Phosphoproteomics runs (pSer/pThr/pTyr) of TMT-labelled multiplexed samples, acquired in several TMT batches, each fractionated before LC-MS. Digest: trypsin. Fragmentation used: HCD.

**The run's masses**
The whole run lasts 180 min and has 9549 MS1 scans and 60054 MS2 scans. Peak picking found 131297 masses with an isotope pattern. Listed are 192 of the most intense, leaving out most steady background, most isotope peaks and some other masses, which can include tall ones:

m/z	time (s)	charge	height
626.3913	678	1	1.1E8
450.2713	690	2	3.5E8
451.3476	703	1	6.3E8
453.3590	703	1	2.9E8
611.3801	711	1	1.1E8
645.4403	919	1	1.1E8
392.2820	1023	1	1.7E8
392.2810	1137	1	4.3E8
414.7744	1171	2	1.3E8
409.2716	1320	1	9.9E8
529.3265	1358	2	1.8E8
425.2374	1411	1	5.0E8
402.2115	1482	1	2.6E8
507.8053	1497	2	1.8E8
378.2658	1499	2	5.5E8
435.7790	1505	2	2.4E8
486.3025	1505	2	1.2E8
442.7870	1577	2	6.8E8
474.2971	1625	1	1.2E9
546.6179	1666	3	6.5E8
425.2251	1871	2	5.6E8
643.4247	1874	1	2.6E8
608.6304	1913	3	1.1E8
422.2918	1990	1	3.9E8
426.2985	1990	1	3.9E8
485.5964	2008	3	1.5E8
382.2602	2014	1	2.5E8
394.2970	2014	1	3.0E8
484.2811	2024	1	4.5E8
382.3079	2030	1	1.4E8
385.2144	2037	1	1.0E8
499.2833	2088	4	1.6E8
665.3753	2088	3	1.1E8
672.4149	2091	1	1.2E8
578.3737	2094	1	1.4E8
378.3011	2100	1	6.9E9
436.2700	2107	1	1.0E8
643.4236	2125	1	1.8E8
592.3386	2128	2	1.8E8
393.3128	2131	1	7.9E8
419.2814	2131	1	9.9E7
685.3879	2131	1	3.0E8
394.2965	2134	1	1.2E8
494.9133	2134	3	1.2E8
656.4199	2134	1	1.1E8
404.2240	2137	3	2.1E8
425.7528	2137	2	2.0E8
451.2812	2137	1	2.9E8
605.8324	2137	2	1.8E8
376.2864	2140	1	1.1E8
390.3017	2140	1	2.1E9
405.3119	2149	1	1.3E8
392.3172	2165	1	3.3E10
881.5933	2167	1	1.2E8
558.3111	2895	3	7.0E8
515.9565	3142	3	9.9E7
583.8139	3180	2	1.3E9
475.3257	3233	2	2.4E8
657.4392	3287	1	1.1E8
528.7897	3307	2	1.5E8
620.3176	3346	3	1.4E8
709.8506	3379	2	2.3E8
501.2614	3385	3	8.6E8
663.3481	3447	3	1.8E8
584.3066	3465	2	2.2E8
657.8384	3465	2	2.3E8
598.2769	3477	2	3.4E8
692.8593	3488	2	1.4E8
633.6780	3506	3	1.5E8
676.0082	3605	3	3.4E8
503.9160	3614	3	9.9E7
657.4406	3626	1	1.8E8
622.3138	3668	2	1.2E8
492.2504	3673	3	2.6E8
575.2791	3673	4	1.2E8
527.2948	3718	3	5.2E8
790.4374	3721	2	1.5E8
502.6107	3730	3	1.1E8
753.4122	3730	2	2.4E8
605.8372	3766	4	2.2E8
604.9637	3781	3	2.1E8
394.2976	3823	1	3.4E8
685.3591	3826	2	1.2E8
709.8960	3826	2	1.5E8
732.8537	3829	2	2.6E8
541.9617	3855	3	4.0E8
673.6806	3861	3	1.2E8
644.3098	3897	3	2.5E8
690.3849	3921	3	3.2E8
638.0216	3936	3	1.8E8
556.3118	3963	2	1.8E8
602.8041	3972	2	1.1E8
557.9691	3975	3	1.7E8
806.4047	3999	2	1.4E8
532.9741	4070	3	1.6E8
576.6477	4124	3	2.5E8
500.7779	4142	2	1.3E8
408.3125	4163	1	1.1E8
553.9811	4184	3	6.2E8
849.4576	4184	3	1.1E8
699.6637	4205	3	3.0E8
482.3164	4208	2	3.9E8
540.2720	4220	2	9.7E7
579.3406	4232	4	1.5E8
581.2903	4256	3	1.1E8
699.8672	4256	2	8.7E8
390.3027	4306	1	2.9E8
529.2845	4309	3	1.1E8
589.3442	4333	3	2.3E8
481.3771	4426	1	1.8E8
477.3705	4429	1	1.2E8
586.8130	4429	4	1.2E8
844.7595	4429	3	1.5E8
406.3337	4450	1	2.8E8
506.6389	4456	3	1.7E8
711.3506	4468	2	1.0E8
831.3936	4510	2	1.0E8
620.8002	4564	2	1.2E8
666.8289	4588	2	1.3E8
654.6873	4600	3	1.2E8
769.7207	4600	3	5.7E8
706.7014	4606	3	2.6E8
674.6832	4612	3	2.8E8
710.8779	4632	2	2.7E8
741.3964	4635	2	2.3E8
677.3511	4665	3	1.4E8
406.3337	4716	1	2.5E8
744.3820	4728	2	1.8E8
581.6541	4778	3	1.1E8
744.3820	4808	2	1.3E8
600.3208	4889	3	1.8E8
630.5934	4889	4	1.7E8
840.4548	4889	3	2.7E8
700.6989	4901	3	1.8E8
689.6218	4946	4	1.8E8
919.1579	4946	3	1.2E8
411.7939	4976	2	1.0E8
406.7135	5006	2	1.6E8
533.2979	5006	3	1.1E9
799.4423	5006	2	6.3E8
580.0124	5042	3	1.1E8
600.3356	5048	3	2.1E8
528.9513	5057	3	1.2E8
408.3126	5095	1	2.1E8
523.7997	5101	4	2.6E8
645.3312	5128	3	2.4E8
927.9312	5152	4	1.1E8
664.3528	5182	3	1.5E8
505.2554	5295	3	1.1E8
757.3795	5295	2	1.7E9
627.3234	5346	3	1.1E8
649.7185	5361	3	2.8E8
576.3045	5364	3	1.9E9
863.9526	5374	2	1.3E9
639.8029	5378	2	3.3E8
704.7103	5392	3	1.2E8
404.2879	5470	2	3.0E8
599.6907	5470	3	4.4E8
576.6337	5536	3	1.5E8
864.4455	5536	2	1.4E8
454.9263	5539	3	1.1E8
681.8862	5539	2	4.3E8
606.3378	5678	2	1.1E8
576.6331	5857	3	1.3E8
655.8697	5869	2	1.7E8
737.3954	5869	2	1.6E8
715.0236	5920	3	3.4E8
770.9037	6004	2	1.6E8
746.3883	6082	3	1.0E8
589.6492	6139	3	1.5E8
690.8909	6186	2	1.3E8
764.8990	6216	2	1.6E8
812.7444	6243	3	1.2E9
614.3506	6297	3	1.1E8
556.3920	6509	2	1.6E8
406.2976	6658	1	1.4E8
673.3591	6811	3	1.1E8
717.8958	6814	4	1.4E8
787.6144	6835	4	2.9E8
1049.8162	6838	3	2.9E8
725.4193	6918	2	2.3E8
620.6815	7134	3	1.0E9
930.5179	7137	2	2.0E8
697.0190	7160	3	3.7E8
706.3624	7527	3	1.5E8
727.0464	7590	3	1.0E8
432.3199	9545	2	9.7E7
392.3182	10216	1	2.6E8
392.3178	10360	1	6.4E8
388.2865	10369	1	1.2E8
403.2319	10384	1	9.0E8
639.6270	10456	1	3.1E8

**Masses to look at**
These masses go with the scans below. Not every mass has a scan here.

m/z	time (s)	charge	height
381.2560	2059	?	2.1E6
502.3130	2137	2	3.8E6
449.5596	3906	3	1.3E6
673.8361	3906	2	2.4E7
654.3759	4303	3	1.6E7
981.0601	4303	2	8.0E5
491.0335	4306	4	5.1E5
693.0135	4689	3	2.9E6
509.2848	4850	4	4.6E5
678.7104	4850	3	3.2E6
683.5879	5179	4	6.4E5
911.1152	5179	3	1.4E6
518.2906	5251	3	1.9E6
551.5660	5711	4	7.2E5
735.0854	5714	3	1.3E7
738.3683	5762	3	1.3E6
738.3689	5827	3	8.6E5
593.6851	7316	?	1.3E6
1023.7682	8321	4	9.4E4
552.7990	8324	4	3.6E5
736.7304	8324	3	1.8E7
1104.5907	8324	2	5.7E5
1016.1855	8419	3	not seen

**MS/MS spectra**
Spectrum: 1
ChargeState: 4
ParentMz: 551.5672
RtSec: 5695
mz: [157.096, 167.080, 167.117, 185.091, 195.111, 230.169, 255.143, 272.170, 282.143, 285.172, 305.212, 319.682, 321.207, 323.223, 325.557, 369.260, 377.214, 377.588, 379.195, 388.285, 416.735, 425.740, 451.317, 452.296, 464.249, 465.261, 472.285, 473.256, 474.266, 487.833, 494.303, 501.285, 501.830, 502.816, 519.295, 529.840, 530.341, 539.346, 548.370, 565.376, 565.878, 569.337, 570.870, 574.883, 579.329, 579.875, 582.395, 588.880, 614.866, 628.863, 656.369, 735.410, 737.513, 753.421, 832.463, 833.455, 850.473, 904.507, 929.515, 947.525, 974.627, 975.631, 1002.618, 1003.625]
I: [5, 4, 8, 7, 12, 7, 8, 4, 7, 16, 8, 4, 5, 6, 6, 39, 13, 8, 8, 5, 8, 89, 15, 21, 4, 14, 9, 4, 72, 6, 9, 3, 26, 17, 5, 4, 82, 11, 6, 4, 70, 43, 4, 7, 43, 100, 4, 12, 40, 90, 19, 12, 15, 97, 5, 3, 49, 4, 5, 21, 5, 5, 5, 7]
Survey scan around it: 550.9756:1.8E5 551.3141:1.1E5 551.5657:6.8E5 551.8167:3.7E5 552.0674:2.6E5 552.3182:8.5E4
Suggested sequence: [+304.2071]-K[+304.2071]PS[+79.9663]VGVPPPSPSLPR
How sure: high, 99%
Ions assigned: 157.10 is int(VG) | 167.08 is int(PS-18) | 167.12 is int(PP-28) | 185.09 is int(PS) | 195.11 is int(PP) | 255.14 is y2-17 | 272.17 is y2 | 282.14 is int(PPS) | 285.17 is y5^2 | 305.21 is whole tag | 319.68 is y6-18^2 | 369.26 is b1^2 | 377.21 is y7^2 | 379.20 is int(PPPS) | 416.74 is y8-18^2 | 425.74 is y8^2 | 452.30 is b3-98^2 | 465.26 is y9-18^2 | 472.29 is y4 | 474.27 is y9^2 | 501.29 is b3^2 | 501.83 is b4-98^2 | 530.34 is b5-98^2 | 569.34 is y5 | 579.33 is b5^2 | 579.88 is b6-98^2 | 628.86 is b6^2 | 656.37 is y6 | 735.41 is y7-18 | 737.51 is b1 | 753.42 is y7 | 832.46 is y8-18 | 833.46 is y8-17 | 850.47 is y8 | 929.52 is y9-18 | 947.53 is y9

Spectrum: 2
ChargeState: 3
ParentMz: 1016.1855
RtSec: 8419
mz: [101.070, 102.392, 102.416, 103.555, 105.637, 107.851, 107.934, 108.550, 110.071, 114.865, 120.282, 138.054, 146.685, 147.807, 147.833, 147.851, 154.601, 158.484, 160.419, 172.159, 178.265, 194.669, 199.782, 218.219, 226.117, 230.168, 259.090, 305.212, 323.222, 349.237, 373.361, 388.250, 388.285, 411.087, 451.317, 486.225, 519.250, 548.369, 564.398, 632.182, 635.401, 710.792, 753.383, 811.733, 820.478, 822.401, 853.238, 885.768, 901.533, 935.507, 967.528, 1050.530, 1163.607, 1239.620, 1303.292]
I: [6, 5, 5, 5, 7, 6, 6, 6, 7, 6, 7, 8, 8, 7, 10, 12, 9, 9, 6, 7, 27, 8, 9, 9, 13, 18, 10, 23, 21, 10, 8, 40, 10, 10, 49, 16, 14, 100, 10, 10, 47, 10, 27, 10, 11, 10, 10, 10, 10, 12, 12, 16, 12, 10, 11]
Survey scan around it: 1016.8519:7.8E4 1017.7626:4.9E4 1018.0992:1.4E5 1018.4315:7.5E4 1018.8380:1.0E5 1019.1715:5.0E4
Suggested sequence: [+304.2071]-T[+79.9663]PGLSQSLALSSDEILDDGQSPK[+304.2071]
How sure: fairly high, 90%
Ions assigned: 101.07 is imm Q | 305.21 is whole tag | 451.32 is y1 | 486.23 is b1 | 548.37 is y2 | 635.40 is y3 | 753.38 is b4 | 820.48 is y5 | 822.40 is b5-18 | 935.51 is y6 | 1050.53 is y7 | 1163.61 is y8 | 1239.62 is b9

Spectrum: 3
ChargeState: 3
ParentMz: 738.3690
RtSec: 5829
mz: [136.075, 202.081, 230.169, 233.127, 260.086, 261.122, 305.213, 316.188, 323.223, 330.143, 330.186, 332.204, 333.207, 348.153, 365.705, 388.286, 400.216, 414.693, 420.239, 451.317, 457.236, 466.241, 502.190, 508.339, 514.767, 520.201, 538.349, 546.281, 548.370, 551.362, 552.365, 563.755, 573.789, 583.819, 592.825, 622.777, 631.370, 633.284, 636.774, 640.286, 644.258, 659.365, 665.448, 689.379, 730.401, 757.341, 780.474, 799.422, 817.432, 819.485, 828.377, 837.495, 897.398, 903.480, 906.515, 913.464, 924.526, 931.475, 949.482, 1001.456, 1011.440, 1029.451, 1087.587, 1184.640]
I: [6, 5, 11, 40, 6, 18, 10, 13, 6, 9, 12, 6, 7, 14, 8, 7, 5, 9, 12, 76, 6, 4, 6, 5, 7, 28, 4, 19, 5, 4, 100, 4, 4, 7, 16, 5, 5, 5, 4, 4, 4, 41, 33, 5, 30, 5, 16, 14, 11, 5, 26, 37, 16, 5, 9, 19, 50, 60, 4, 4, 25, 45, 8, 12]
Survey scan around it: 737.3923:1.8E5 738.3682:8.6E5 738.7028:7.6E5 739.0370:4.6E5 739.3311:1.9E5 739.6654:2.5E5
Suggested sequence: [+304.2071]-DGS[+79.9663]LASNPYSGDLTK[+304.2071]
How sure: high, 98%
Ions assigned: 136.08 is imm Y | 202.08 is int(SN) | 233.13 is int(PY-28) | 260.09 is int(SGD) | 261.12 is int(PY) | 305.21 is whole tag | 330.14 is int(PYS-18) | 348.15 is int(PYS) | 420.24 is b1 | 451.32 is y1 | 520.20 is int(PYSGD) | 546.28 is b3-98 | 552.37 is y2 | 583.82 is y8-18^2 | 592.83 is y8^2 | 633.28 is int(PYSGDL) | 644.26 is b3 | 659.37 is b4-98 | 665.45 is y3 | 730.40 is b5-98 | 757.34 is b4 | 780.47 is y4 | 817.43 is b6-98 | 819.49 is y5-18 | 828.38 is b5 | 837.50 is y5 | 897.40 is b6-18 | 906.52 is y6-18 | 924.53 is y6 | 931.48 is b7-98 | 1001.46 is a7 | 1011.44 is b7-18 | 1029.45 is b7 | 1087.59 is y7 | 1184.64 is y8

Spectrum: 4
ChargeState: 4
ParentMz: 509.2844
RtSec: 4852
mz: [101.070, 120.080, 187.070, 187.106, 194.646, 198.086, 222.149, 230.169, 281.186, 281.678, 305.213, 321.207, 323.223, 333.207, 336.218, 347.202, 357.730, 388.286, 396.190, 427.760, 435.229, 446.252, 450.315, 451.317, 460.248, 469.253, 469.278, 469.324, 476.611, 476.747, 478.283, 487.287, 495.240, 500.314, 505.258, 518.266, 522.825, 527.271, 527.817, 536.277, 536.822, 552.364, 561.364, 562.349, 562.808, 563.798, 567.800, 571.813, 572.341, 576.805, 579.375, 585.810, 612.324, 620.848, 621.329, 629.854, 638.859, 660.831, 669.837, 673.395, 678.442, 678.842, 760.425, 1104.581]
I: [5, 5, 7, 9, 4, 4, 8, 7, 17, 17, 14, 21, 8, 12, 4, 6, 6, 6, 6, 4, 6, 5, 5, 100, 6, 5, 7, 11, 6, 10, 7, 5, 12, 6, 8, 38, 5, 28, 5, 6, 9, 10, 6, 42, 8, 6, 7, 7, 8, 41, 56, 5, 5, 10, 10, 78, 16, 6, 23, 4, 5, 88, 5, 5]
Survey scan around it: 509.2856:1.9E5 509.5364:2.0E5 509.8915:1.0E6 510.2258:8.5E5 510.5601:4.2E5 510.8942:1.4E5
Suggested sequence: [+304.2071]-RLS[+79.9663]AGTTVADVQK[+304.2071]
How sure: fairly high, 90%
Ions assigned: 101.07 is imm Q | 187.07 is int(AD) | 281.68 is y2-17^2 | 305.21 is whole tag | 357.73 is b4-98^2 | 435.23 is b5^2 | 451.32 is y1 | 476.75 is b6-18^2 | 487.29 is b7-98^2 | 527.27 is b7-18^2 | 536.28 is b7^2 | 536.82 is b8-98^2 | 561.36 is y2-18 | 562.35 is y2-17 | 572.34 is b9-98^2 | 576.81 is b8-18^2 | 579.38 is y2 | 585.81 is b8^2 | 612.32 is b9-18^2 | 621.33 is b9^2 | 629.85 is b10-98^2 | 638.86 is y10-17^2 | 669.84 is b10-18^2 | 678.44 is y3 | 678.84 is b10^2

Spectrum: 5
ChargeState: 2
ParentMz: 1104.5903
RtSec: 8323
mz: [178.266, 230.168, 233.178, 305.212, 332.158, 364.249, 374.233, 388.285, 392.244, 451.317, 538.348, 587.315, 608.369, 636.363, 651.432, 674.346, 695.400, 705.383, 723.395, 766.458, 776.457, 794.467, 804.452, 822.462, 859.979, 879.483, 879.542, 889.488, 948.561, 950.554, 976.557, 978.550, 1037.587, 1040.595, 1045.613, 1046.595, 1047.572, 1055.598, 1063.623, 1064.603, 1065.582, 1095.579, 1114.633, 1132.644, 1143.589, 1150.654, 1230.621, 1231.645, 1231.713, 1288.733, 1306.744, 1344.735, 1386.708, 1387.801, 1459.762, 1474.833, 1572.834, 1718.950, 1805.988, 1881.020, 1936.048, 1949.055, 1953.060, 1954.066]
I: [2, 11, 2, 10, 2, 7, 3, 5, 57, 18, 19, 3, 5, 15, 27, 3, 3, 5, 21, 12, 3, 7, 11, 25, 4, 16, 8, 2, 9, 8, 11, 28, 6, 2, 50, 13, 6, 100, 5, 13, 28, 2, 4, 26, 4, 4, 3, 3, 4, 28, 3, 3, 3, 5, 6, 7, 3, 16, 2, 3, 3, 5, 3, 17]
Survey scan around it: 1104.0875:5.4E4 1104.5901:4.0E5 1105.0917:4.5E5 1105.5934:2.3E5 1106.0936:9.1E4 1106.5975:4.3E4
Suggested sequence: [+304.2071]-SPFSVGVSPS[+79.9663]LDLSK[+304.2071]
How sure: high, 99%
Ions assigned: 305.21 is whole tag | 332.16 is int(PFS) | 364.25 is a1 | 392.24 is b1 | 451.32 is y1 | 538.35 is y2 | 587.32 is int(PFSVGV) | 608.37 is a3 | 636.36 is b3 | 651.43 is y3 | 695.40 is a4 | 705.38 is b4-18 | 723.40 is b4 | 766.46 is y4 | 794.47 is a5 | 804.45 is b5-18 | 822.46 is b5 | 859.98 is y14-98^2 | 879.48 is b6 | 879.54 is y5 | 948.56 is y6-98 | 950.55 is a7 | 978.55 is b7 | 1037.59 is a8 | 1045.61 is y7-98 | 1047.57 is b8-18 | 1055.60 is parent-98^2 | 1065.58 is b8 | 1095.58 is parent-18^2 | 1132.64 is y8-98 | 1143.59 is y7 | 1230.62 is y8 | 1231.65 is b10-98 | 1231.71 is y9-98 | 1288.73 is y10-98 | 1344.74 is b11-98 | 1386.71 is y10 | 1387.80 is y11-98 | 1459.76 is b12-98 | 1474.83 is y12-98 | 1718.95 is y14-98

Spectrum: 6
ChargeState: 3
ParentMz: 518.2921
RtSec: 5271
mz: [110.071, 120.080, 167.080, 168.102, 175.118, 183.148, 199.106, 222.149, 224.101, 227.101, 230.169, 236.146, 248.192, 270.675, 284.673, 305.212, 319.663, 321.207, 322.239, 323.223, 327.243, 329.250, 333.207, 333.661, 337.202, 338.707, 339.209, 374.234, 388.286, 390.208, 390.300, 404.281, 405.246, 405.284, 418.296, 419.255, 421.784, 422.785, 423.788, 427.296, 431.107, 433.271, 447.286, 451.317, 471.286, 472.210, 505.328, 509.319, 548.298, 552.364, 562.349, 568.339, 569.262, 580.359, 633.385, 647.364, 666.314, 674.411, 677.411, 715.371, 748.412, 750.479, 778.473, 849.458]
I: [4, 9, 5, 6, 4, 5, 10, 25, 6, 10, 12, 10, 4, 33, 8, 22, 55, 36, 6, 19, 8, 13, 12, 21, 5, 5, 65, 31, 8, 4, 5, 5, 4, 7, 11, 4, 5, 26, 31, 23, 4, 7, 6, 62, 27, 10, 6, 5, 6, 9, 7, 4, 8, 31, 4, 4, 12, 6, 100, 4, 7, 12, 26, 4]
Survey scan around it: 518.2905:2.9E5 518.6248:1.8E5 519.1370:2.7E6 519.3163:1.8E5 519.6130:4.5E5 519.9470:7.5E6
Suggested sequence: [+304.2071]-S[+79.9663]PPLEPPK[+304.2071]
How sure: medium, 65%
Competing matches: anything else [very low, 35%]
Ions assigned: 305.21 is whole tag | 451.32 is y1 | 471.29 is b2-98 | 472.21 is b1 | 568.34 is b3-98 | 569.26 is b2 | 666.31 is b3

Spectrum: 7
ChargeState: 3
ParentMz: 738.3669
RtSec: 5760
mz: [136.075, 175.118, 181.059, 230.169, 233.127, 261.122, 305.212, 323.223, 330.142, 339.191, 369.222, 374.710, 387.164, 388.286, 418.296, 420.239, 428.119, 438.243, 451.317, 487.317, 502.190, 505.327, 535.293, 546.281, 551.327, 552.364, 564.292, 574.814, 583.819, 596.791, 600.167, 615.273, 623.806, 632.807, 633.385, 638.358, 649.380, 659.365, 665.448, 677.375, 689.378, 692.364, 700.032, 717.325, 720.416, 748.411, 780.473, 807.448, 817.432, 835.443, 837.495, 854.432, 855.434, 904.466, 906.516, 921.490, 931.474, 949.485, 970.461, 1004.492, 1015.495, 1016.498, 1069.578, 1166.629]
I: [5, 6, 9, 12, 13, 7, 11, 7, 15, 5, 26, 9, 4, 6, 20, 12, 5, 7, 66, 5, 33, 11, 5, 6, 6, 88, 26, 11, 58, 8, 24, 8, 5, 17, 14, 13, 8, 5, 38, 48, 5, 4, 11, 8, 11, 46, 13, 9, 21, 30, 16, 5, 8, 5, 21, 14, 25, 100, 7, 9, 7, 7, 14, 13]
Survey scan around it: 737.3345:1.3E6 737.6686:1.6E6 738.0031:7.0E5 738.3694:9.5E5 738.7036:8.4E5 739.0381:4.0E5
Same precursor as scan 3. A modification may sit on another residue here, which would move the fragments between the two sites. Recurring here: scan 3's b1, y1, y2, y3, y4 and y5.
Suggested sequence: [+304.2071]-DGSLASNPYS[+79.9663]GDLTK[+304.2071]
How sure: high, 99%
Ions assigned: 136.08 is imm Y | 233.13 is int(PY-28) | 261.12 is int(PY) | 305.21 is whole tag | 420.24 is b1 | 428.12 is int(PYS[+79.9663]) | 451.32 is y1 | 535.29 is y7-98^2 | 546.28 is b3-18 | 552.36 is y2 | 564.29 is b3 | 583.82 is y8-98^2 | 600.17 is int(PYS[+79.9663]GD) | 623.81 is y8-18^2 | 632.81 is y8^2 | 649.38 is a4 | 659.37 is b4-18 | 665.45 is y3 | 677.38 is b4 | 720.42 is a5 | 748.41 is b5 | 780.47 is y4 | 807.45 is a6 | 817.43 is b6-18 | 835.44 is b6 | 837.50 is y5 | 906.52 is y6-98 | 921.49 is a7 | 931.47 is b7-18 | 949.49 is b7 | 1004.49 is y6 | 1069.58 is y7-98 | 1166.63 is y8-98

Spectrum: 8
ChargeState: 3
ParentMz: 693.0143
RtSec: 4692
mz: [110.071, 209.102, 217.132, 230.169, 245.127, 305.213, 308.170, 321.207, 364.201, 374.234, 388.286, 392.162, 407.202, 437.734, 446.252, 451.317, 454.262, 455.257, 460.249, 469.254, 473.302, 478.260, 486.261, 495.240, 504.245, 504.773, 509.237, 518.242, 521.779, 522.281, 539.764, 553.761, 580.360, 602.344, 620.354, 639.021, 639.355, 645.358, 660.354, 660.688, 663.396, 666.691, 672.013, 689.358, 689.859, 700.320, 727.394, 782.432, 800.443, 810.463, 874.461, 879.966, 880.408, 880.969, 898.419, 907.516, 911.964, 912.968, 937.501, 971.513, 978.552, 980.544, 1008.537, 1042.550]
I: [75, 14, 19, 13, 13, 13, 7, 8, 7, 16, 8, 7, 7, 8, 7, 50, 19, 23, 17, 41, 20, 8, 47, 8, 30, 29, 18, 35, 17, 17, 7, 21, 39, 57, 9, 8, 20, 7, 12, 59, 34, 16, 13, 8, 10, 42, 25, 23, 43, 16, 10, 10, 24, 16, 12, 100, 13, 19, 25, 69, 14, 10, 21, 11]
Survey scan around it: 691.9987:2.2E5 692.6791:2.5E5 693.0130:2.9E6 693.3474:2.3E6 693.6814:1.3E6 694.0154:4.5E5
Suggested sequence: [+304.2071]-S[+79.9663]VEPTHAPFM[+15.9949]EK[+304.2071]
How sure: high, 99%
Ions assigned: 110.07 is imm H | 209.10 is int(HA) | 217.13 is int(PF-28) | 245.13 is int(PF) | 305.21 is whole tag | 364.20 is y3^2 | 392.16 is int(PFM[+15.9949]) | 407.20 is int(PTHA) | 437.73 is y4^2 | 451.32 is y1 | 454.26 is y5-64^2 | 469.25 is b6-98^2 | 473.30 is b2-98 | 486.26 is y5^2 | 504.77 is b7-98^2 | 509.24 is b6-18^2 | 518.24 is b6^2 | 521.78 is y6^2 | 522.28 is y6^2 isotope | 553.76 is b7^2 | 580.36 is y2 | 602.34 is b3-98 | 660.35 is parent-98^3 | 663.40 is y3-64 | 689.36 is y9^2 | 689.86 is y9^2 isotope | 700.32 is b3 | 727.39 is y3 | 800.44 is b5-98 | 810.46 is y4-64 | 874.46 is y4 | 880.41 is b5-18 | 898.42 is b5 | 907.52 is y5-64 | 937.50 is b6-98 | 971.51 is y5 | 978.55 is y6-64 | 1008.54 is b7-98 | 1042.55 is y6

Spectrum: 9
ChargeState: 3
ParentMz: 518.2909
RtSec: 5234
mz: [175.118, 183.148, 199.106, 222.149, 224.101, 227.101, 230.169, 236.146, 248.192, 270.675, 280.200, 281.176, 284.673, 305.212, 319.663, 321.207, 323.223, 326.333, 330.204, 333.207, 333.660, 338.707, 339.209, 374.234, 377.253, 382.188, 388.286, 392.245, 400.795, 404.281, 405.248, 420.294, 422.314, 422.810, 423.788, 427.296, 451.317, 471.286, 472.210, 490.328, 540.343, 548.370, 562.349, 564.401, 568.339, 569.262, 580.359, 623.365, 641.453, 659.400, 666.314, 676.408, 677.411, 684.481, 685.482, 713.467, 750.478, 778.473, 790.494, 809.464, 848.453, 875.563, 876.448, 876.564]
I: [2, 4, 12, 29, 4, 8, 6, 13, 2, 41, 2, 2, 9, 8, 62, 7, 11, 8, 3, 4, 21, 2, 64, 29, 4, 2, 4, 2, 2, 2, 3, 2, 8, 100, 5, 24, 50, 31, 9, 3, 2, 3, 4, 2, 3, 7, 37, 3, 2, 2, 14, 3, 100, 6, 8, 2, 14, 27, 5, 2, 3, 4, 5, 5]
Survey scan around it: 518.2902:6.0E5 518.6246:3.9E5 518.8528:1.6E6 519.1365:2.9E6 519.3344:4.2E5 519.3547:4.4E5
Suggested sequence: [+304.2071]-S[+79.9663]PPLPEPK[+304.2071]
How sure: medium, 65%
Competing matches: [+304.2071]-S[+79.9663]PPLEPPK[+304.2071] [very low, 10%]; anything else [very low, 25%]
Two adjacent residues could be the other way round.
Ions assigned, taking the likeliest candidate: 305.21 is whole tag | 330.20 is y3-18^2 | 339.21 is y3^2 | 405.25 is int(PPLP) | 451.32 is y1 | 471.29 is b2-98 | 472.21 is b1 | 548.37 is y2 | 568.34 is b3-98 | 569.26 is b2 | 659.40 is y3-18 | 666.31 is b3 | 677.41 is y3 | 778.47 is b5-98 | 848.45 is a5 | 876.45 is b5

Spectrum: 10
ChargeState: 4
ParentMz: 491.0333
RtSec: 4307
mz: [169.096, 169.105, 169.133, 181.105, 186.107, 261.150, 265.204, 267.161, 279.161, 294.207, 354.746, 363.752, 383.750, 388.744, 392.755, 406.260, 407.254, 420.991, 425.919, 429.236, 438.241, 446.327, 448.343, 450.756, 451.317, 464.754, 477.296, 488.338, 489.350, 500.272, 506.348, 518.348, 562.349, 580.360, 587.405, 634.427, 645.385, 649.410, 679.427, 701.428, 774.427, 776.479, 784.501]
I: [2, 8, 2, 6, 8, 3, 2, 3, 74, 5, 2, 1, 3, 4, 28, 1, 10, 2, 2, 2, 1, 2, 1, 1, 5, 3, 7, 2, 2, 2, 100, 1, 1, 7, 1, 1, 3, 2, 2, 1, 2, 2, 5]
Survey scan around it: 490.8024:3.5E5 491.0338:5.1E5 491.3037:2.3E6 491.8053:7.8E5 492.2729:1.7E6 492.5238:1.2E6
Suggested sequence: [+304.2071]-TAPAETAAPAPVEK[+304.2071]
How sure: fairly high, 90%
Ions assigned: 388.74 is y4^2 | 406.26 is b1 | 451.32 is y1 | 477.30 is b2 | 562.35 is y2-18 | 580.36 is y2 | 645.39 is b4 | 679.43 is y3 | 774.43 is b5 | 776.48 is y4

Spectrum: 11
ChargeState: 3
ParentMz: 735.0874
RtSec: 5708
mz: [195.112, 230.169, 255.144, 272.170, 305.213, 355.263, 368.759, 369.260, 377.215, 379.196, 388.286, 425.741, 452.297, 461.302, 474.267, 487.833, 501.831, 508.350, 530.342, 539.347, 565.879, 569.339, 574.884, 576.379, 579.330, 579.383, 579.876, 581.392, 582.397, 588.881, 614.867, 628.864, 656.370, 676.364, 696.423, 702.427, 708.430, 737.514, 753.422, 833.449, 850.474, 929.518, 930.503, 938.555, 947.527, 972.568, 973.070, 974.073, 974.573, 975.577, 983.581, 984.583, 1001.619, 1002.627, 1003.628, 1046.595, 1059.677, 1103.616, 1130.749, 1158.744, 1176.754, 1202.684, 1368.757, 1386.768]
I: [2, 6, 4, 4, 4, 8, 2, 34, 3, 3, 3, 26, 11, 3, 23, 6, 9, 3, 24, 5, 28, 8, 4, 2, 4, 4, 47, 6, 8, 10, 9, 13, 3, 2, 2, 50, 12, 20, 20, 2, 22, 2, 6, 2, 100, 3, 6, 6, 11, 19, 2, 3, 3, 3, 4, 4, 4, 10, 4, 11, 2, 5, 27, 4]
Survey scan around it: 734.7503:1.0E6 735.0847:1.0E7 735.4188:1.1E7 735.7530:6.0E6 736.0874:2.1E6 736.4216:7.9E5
Same neutral mass as scan 1, in a different charge state and at about the same time. Recurring here: scan 1's y5, y6, y7, y7^2, y8, y8^2, y9 and y9^2.
Suggested sequence: [+304.2071]-K[+304.2071]PS[+79.9663]VGVPPPSPSLPR
How sure: high, 99%
Ions assigned: 195.11 is int(PP) | 255.14 is y2-17 | 272.17 is y2 | 305.21 is whole tag | 369.26 is b1^2 | 377.22 is y7^2 | 379.20 is int(PPPS) | 425.74 is y8^2 | 452.30 is b3-98^2 | 474.27 is y9^2 | 501.83 is b4-98^2 | 530.34 is b5-98^2 | 569.34 is y5 | 579.33 is b5^2 | 579.88 is b6-98^2 | 628.86 is b6^2 | 656.37 is y6 | 702.43 is parent-98^3 | 737.51 is b1 | 753.42 is y7 | 833.45 is y8-17 | 850.47 is y8 | 929.52 is y9-18 | 930.50 is y9-17 | 947.53 is y9 | 1046.60 is y10 | 1059.68 is b5-98 | 1103.62 is y11 | 1158.74 is b6-98 | 1202.68 is y12 | 1368.76 is y14-98

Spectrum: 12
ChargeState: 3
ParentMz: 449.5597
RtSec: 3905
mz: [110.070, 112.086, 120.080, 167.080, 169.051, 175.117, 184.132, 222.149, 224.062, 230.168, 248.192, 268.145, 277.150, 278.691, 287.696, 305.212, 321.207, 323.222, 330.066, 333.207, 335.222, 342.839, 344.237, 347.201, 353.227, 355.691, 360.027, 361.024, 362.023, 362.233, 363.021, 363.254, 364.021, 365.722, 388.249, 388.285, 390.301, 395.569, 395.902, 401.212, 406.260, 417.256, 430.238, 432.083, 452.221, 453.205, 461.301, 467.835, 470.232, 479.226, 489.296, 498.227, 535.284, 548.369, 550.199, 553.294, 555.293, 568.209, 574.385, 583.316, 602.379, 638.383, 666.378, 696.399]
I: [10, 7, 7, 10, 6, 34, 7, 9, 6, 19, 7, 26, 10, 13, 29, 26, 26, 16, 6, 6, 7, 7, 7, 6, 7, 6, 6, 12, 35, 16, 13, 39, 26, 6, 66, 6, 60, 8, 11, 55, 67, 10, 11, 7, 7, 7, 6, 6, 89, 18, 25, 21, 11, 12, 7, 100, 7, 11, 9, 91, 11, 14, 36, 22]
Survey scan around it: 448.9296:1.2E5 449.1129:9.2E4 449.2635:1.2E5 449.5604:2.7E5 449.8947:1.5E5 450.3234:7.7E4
Suggested sequence: [+304.2071]-TM[+15.9949]IIS[+79.9663]PER
How sure: high, 99%
Ions assigned: 112.09 is imm R-17 | 175.12 is y1 | 305.21 is whole tag | 401.21 is y3 | 406.26 is b1 | 470.23 is y4-98 | 489.30 is b2-64 | 535.28 is b2-18 | 550.20 is y4-18 | 553.29 is b2 | 568.21 is y4 | 583.32 is y5-98 | 602.38 is b3-64 | 638.38 is a3 | 666.38 is b3 | 696.40 is y6-98

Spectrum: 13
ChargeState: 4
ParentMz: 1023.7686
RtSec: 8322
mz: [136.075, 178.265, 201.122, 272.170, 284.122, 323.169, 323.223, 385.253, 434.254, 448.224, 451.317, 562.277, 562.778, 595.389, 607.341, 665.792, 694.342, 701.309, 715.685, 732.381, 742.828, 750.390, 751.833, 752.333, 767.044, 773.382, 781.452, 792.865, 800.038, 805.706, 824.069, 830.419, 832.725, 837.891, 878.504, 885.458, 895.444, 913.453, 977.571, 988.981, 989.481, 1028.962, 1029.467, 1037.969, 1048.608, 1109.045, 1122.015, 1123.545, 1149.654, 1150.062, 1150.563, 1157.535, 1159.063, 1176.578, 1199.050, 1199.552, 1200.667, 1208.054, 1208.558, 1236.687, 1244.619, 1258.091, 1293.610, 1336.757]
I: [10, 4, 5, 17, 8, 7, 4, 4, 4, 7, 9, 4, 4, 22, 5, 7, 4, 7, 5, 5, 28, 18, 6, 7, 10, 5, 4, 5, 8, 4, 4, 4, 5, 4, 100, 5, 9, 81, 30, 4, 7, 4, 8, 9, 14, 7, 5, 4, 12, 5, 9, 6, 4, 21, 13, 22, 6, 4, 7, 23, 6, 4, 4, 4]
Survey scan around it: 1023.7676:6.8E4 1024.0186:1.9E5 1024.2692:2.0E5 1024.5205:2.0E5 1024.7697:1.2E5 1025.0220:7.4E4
Suggested sequence: [+304.2071]-ETGGTYPPS[+79.9663]PPPHSSPTPAATVAATVSTAVPGEPLLPR
How sure: low, 40%
Competing matches: [+304.2071]-ETGGTYPPSPPPHSS[+79.9663]PTPAATVAATVSTAVPGEPLLPR [very low, 30%]; [+304.2071]-ETGGTYPPSPPPHS[+79.9663]SPTPAATVAATVSTAVPGEPLLPR [very low, 5%]; [+304.2071]-ETGGTYPPSPPPHSSPT[+79.9663]PAATVAATVSTAVPGEPLLPR [very low, 5%]; anything else [very low, 20%]
The site of the modification is ambiguous.
Ions assigned, taking the likeliest candidate: 136.08 is imm Y | 201.12 is int(TV) | 272.17 is y2 | 284.12 is int(PGE) | 385.25 is y3 | 434.25 is b1 | 595.39 is y5 | 607.34 is int(PGEPLL) | 732.38 is b5-18 | 750.39 is b5 | 781.45 is y7 | 878.50 is y8 | 885.46 is a6 | 895.44 is b6-18 | 913.45 is b6 | 977.57 is y9 | 988.98 is b17-98^2 | 989.48 is b17-98^2 isotope | 1028.96 is b17-18^2 | 1029.47 is b17-18^2 isotope | 1037.97 is b17^2 | 1048.61 is y10 | 1122.02 is b19^2 | 1149.65 is y11 | 1157.54 is b20^2 | 1159.06 is b21-98^2 | 1176.58 is b9-98 | 1199.05 is b21-18^2 | 1199.55 is b21-18^2 isotope | 1208.05 is b21^2 | 1208.56 is b21^2 isotope | 1236.69 is y12

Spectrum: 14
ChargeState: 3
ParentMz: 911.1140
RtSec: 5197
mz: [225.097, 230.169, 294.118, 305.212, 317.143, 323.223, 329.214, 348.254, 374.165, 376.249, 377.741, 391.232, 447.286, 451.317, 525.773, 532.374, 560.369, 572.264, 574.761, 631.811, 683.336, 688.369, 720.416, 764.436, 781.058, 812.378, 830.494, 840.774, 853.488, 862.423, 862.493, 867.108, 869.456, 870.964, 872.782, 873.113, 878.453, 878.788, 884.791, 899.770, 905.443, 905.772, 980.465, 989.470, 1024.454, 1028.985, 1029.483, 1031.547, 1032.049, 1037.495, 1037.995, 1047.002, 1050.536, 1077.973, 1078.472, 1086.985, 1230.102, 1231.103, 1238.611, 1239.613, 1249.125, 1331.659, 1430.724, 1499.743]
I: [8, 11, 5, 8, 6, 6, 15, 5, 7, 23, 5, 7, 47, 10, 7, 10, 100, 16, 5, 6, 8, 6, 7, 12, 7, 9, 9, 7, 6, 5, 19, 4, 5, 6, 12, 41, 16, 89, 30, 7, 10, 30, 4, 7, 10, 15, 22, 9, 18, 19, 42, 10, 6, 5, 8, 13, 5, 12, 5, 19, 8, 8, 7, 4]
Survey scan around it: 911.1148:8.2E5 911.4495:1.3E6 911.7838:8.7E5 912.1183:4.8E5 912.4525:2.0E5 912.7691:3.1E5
Suggested sequence: [+304.2071]-AAIPPPVYEEPDRPRS[+79.9663]PTGPSN
How sure: fairly high, 90%
Ions assigned: 305.21 is whole tag | 317.14 is y3 | 348.25 is a1 | 374.17 is y4 | 376.25 is b1 | 391.23 is int(PPPV) | 447.29 is b2 | 525.77 is y10-98^2 | 532.37 is a3 | 560.37 is b3 | 572.26 is y6 | 574.76 is y10^2 | 631.81 is y12-98^2 | 683.34 is int(PPPVYE) | 878.45 is parent-98^3 | 905.44 is parent-17^3 | 905.77 is parent-17^3 isotope | 1031.55 is b16-98^2 | 1032.05 is b16-98^2 isotope | 1037.50 is y19-98^2 | 1038.00 is y19-98^2 isotope | 1050.54 is y10-98 | 1077.97 is y19-17^2 | 1078.47 is y19-17^2 isotope

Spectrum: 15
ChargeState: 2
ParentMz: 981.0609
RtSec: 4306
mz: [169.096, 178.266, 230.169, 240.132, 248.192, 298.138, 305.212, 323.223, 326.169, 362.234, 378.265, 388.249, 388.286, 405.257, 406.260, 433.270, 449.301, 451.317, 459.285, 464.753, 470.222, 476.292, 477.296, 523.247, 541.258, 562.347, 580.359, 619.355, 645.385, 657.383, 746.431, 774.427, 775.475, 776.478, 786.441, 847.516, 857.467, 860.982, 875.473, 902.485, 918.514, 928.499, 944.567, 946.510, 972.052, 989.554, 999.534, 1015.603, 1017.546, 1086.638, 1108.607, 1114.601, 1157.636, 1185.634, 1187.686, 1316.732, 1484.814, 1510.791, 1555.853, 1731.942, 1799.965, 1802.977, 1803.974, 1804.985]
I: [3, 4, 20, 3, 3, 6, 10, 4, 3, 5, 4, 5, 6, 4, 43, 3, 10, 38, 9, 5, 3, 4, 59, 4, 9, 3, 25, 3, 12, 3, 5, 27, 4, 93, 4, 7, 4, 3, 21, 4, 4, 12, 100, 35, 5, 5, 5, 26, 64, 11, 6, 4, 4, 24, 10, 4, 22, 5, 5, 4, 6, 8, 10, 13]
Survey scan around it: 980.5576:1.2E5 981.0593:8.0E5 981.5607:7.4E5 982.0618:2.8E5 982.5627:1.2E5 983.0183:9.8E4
The same neutral mass as scan 10, at another charge and at about the same time. The peaks in common include that scan's b1, b2, b4, b5, y1, y2 and y4.
Suggested sequence: [+304.2071]-TAPAETAAPAPVEK[+304.2071]
How sure: high, 99%
Ions assigned: 169.10 is int(AP) | 240.13 is int(APA) | 298.14 is int(PAE) | 305.21 is whole tag | 326.17 is int(PVE) | 378.27 is a1 | 406.26 is b1 | 449.30 is a2 | 451.32 is y1 | 459.29 is b2-18 | 470.22 is int(PAETA) | 477.30 is b2 | 541.26 is int(PAETAA) | 562.35 is y2-18 | 580.36 is y2 | 645.39 is b4 | 746.43 is a5 | 774.43 is b5 | 776.48 is y4 | 847.52 is y5 | 857.47 is b6-18 | 875.47 is b6 | 918.51 is a7 | 928.50 is b7-18 | 944.57 is y6 | 946.51 is b7 | 972.05 is parent-18^2 | 989.55 is a8 | 999.53 is b8-18 | 1015.60 is y7 | 1017.55 is b8 | 1086.64 is y8 | 1114.60 is b9 | 1157.64 is a10 | 1185.63 is b10 | 1187.69 is y9 | 1316.73 is y10 | 1484.81 is y12 | 1510.79 is b13 | 1555.85 is y13

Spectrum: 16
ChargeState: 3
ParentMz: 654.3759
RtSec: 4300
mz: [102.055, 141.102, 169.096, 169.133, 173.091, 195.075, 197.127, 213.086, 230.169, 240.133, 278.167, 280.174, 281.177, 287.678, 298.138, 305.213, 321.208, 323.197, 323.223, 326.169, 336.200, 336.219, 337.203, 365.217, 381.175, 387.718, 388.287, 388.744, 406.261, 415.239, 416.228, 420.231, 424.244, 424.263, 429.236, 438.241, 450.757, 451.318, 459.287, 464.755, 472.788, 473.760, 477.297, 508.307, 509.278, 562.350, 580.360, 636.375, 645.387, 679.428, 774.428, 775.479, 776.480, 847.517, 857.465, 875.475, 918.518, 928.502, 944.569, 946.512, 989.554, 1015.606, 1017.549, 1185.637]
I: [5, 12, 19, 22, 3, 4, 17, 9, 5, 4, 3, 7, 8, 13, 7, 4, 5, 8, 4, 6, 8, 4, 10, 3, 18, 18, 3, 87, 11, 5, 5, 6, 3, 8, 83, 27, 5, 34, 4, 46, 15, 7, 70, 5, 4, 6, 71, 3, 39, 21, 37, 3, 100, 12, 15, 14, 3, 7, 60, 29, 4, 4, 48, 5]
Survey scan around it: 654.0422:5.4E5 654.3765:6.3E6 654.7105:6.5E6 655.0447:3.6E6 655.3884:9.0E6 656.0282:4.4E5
Same neutral mass as scan 15, at another charge and at about the same time. The peaks in common include that scan's b8, b10, y1, y2, y4, y5, y6 and y7.
Suggested sequence: [+304.2071]-TAPAETAAPAPVEK[+304.2071]
How sure: high, 99%
Ions assigned: 102.06 is imm E | 141.10 is int(AP-28) | 169.10 is int(AP) | 169.13 is int(PV-28) | 173.09 is int(TA) | 197.13 is int(PV) | 240.13 is int(APA) | 298.14 is int(PAE) | 305.21 is whole tag | 326.17 is int(PVE) | 365.22 is int(PAPV) | 388.74 is y4^2 | 406.26 is b1 | 424.26 is y5^2 | 451.32 is y1 | 459.29 is b2-18 | 472.79 is y6^2 | 477.30 is b2 | 508.31 is y7^2 | 562.35 is y2-18 | 580.36 is y2 | 645.39 is b4 | 679.43 is y3 | 774.43 is b5 | 776.48 is y4 | 847.52 is y5 | 857.47 is b6-18 | 875.48 is b6 | 918.52 is a7 | 928.50 is b7-18 | 944.57 is y6 | 946.51 is b7 | 989.55 is a8 | 1015.61 is y7 | 1017.55 is b8 | 1185.64 is b10

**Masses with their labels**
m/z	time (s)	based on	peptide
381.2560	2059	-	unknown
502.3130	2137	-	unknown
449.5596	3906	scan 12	[+304.2071]-TM[+15.9949]IIS[+79.9663]PER
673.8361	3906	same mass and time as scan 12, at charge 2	[+304.2071]-TM[+15.9949]IIS[+79.9663]PER
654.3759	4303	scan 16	[+304.2071]-TAPAETAAPAPVEK[+304.2071]
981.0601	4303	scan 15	[+304.2071]-TAPAETAAPAPVEK[+304.2071]
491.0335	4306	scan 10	[+304.2071]-TAPAETAAPAPVEK[+304.2071]
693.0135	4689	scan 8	[+304.2071]-S[+79.9663]VEPTHAPFM[+15.9949]EK[+304.2071]
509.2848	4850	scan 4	[+304.2071]-RLS[+79.9663]AGTTVADVQK[+304.2071]
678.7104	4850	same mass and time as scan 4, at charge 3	[+304.2071]-RLS[+79.9663]AGTTVADVQK[+304.2071]
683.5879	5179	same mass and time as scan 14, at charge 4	[+304.2071]-AAIPPPVYEEPDRPRS[+79.9663]PTGPSN
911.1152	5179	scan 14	[+304.2071]-AAIPPPVYEEPDRPRS[+79.9663]PTGPSN
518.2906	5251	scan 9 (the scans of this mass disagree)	[+304.2071]-S[+79.9663]PPLPEPK[+304.2071] (uncertain)
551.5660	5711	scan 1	[+304.2071]-K[+304.2071]PS[+79.9663]VGVPPPSPSLPR
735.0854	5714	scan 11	[+304.2071]-K[+304.2071]PS[+79.9663]VGVPPPSPSLPR
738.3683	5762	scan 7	[+304.2071]-DGSLASNPYS[+79.9663]GDLTK[+304.2071]
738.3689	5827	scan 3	[+304.2071]-DGS[+79.9663]LASNPYSGDLTK[+304.2071]
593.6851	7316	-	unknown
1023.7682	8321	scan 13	[+304.2071]-ETGGTYPPS[+79.9663]PPPHSSPTPAATVAATVSTAVPGEPLLPR (site uncertain)
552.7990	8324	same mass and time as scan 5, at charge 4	[+304.2071]-SPFSVGVSPS[+79.9663]LDLSK[+304.2071]
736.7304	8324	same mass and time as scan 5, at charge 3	[+304.2071]-SPFSVGVSPS[+79.9663]LDLSK[+304.2071]
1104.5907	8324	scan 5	[+304.2071]-SPFSVGVSPS[+79.9663]LDLSK[+304.2071]
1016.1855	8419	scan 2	[+304.2071]-T[+79.9663]PGLSQSLALSSDEILDDGQSPK[+304.2071]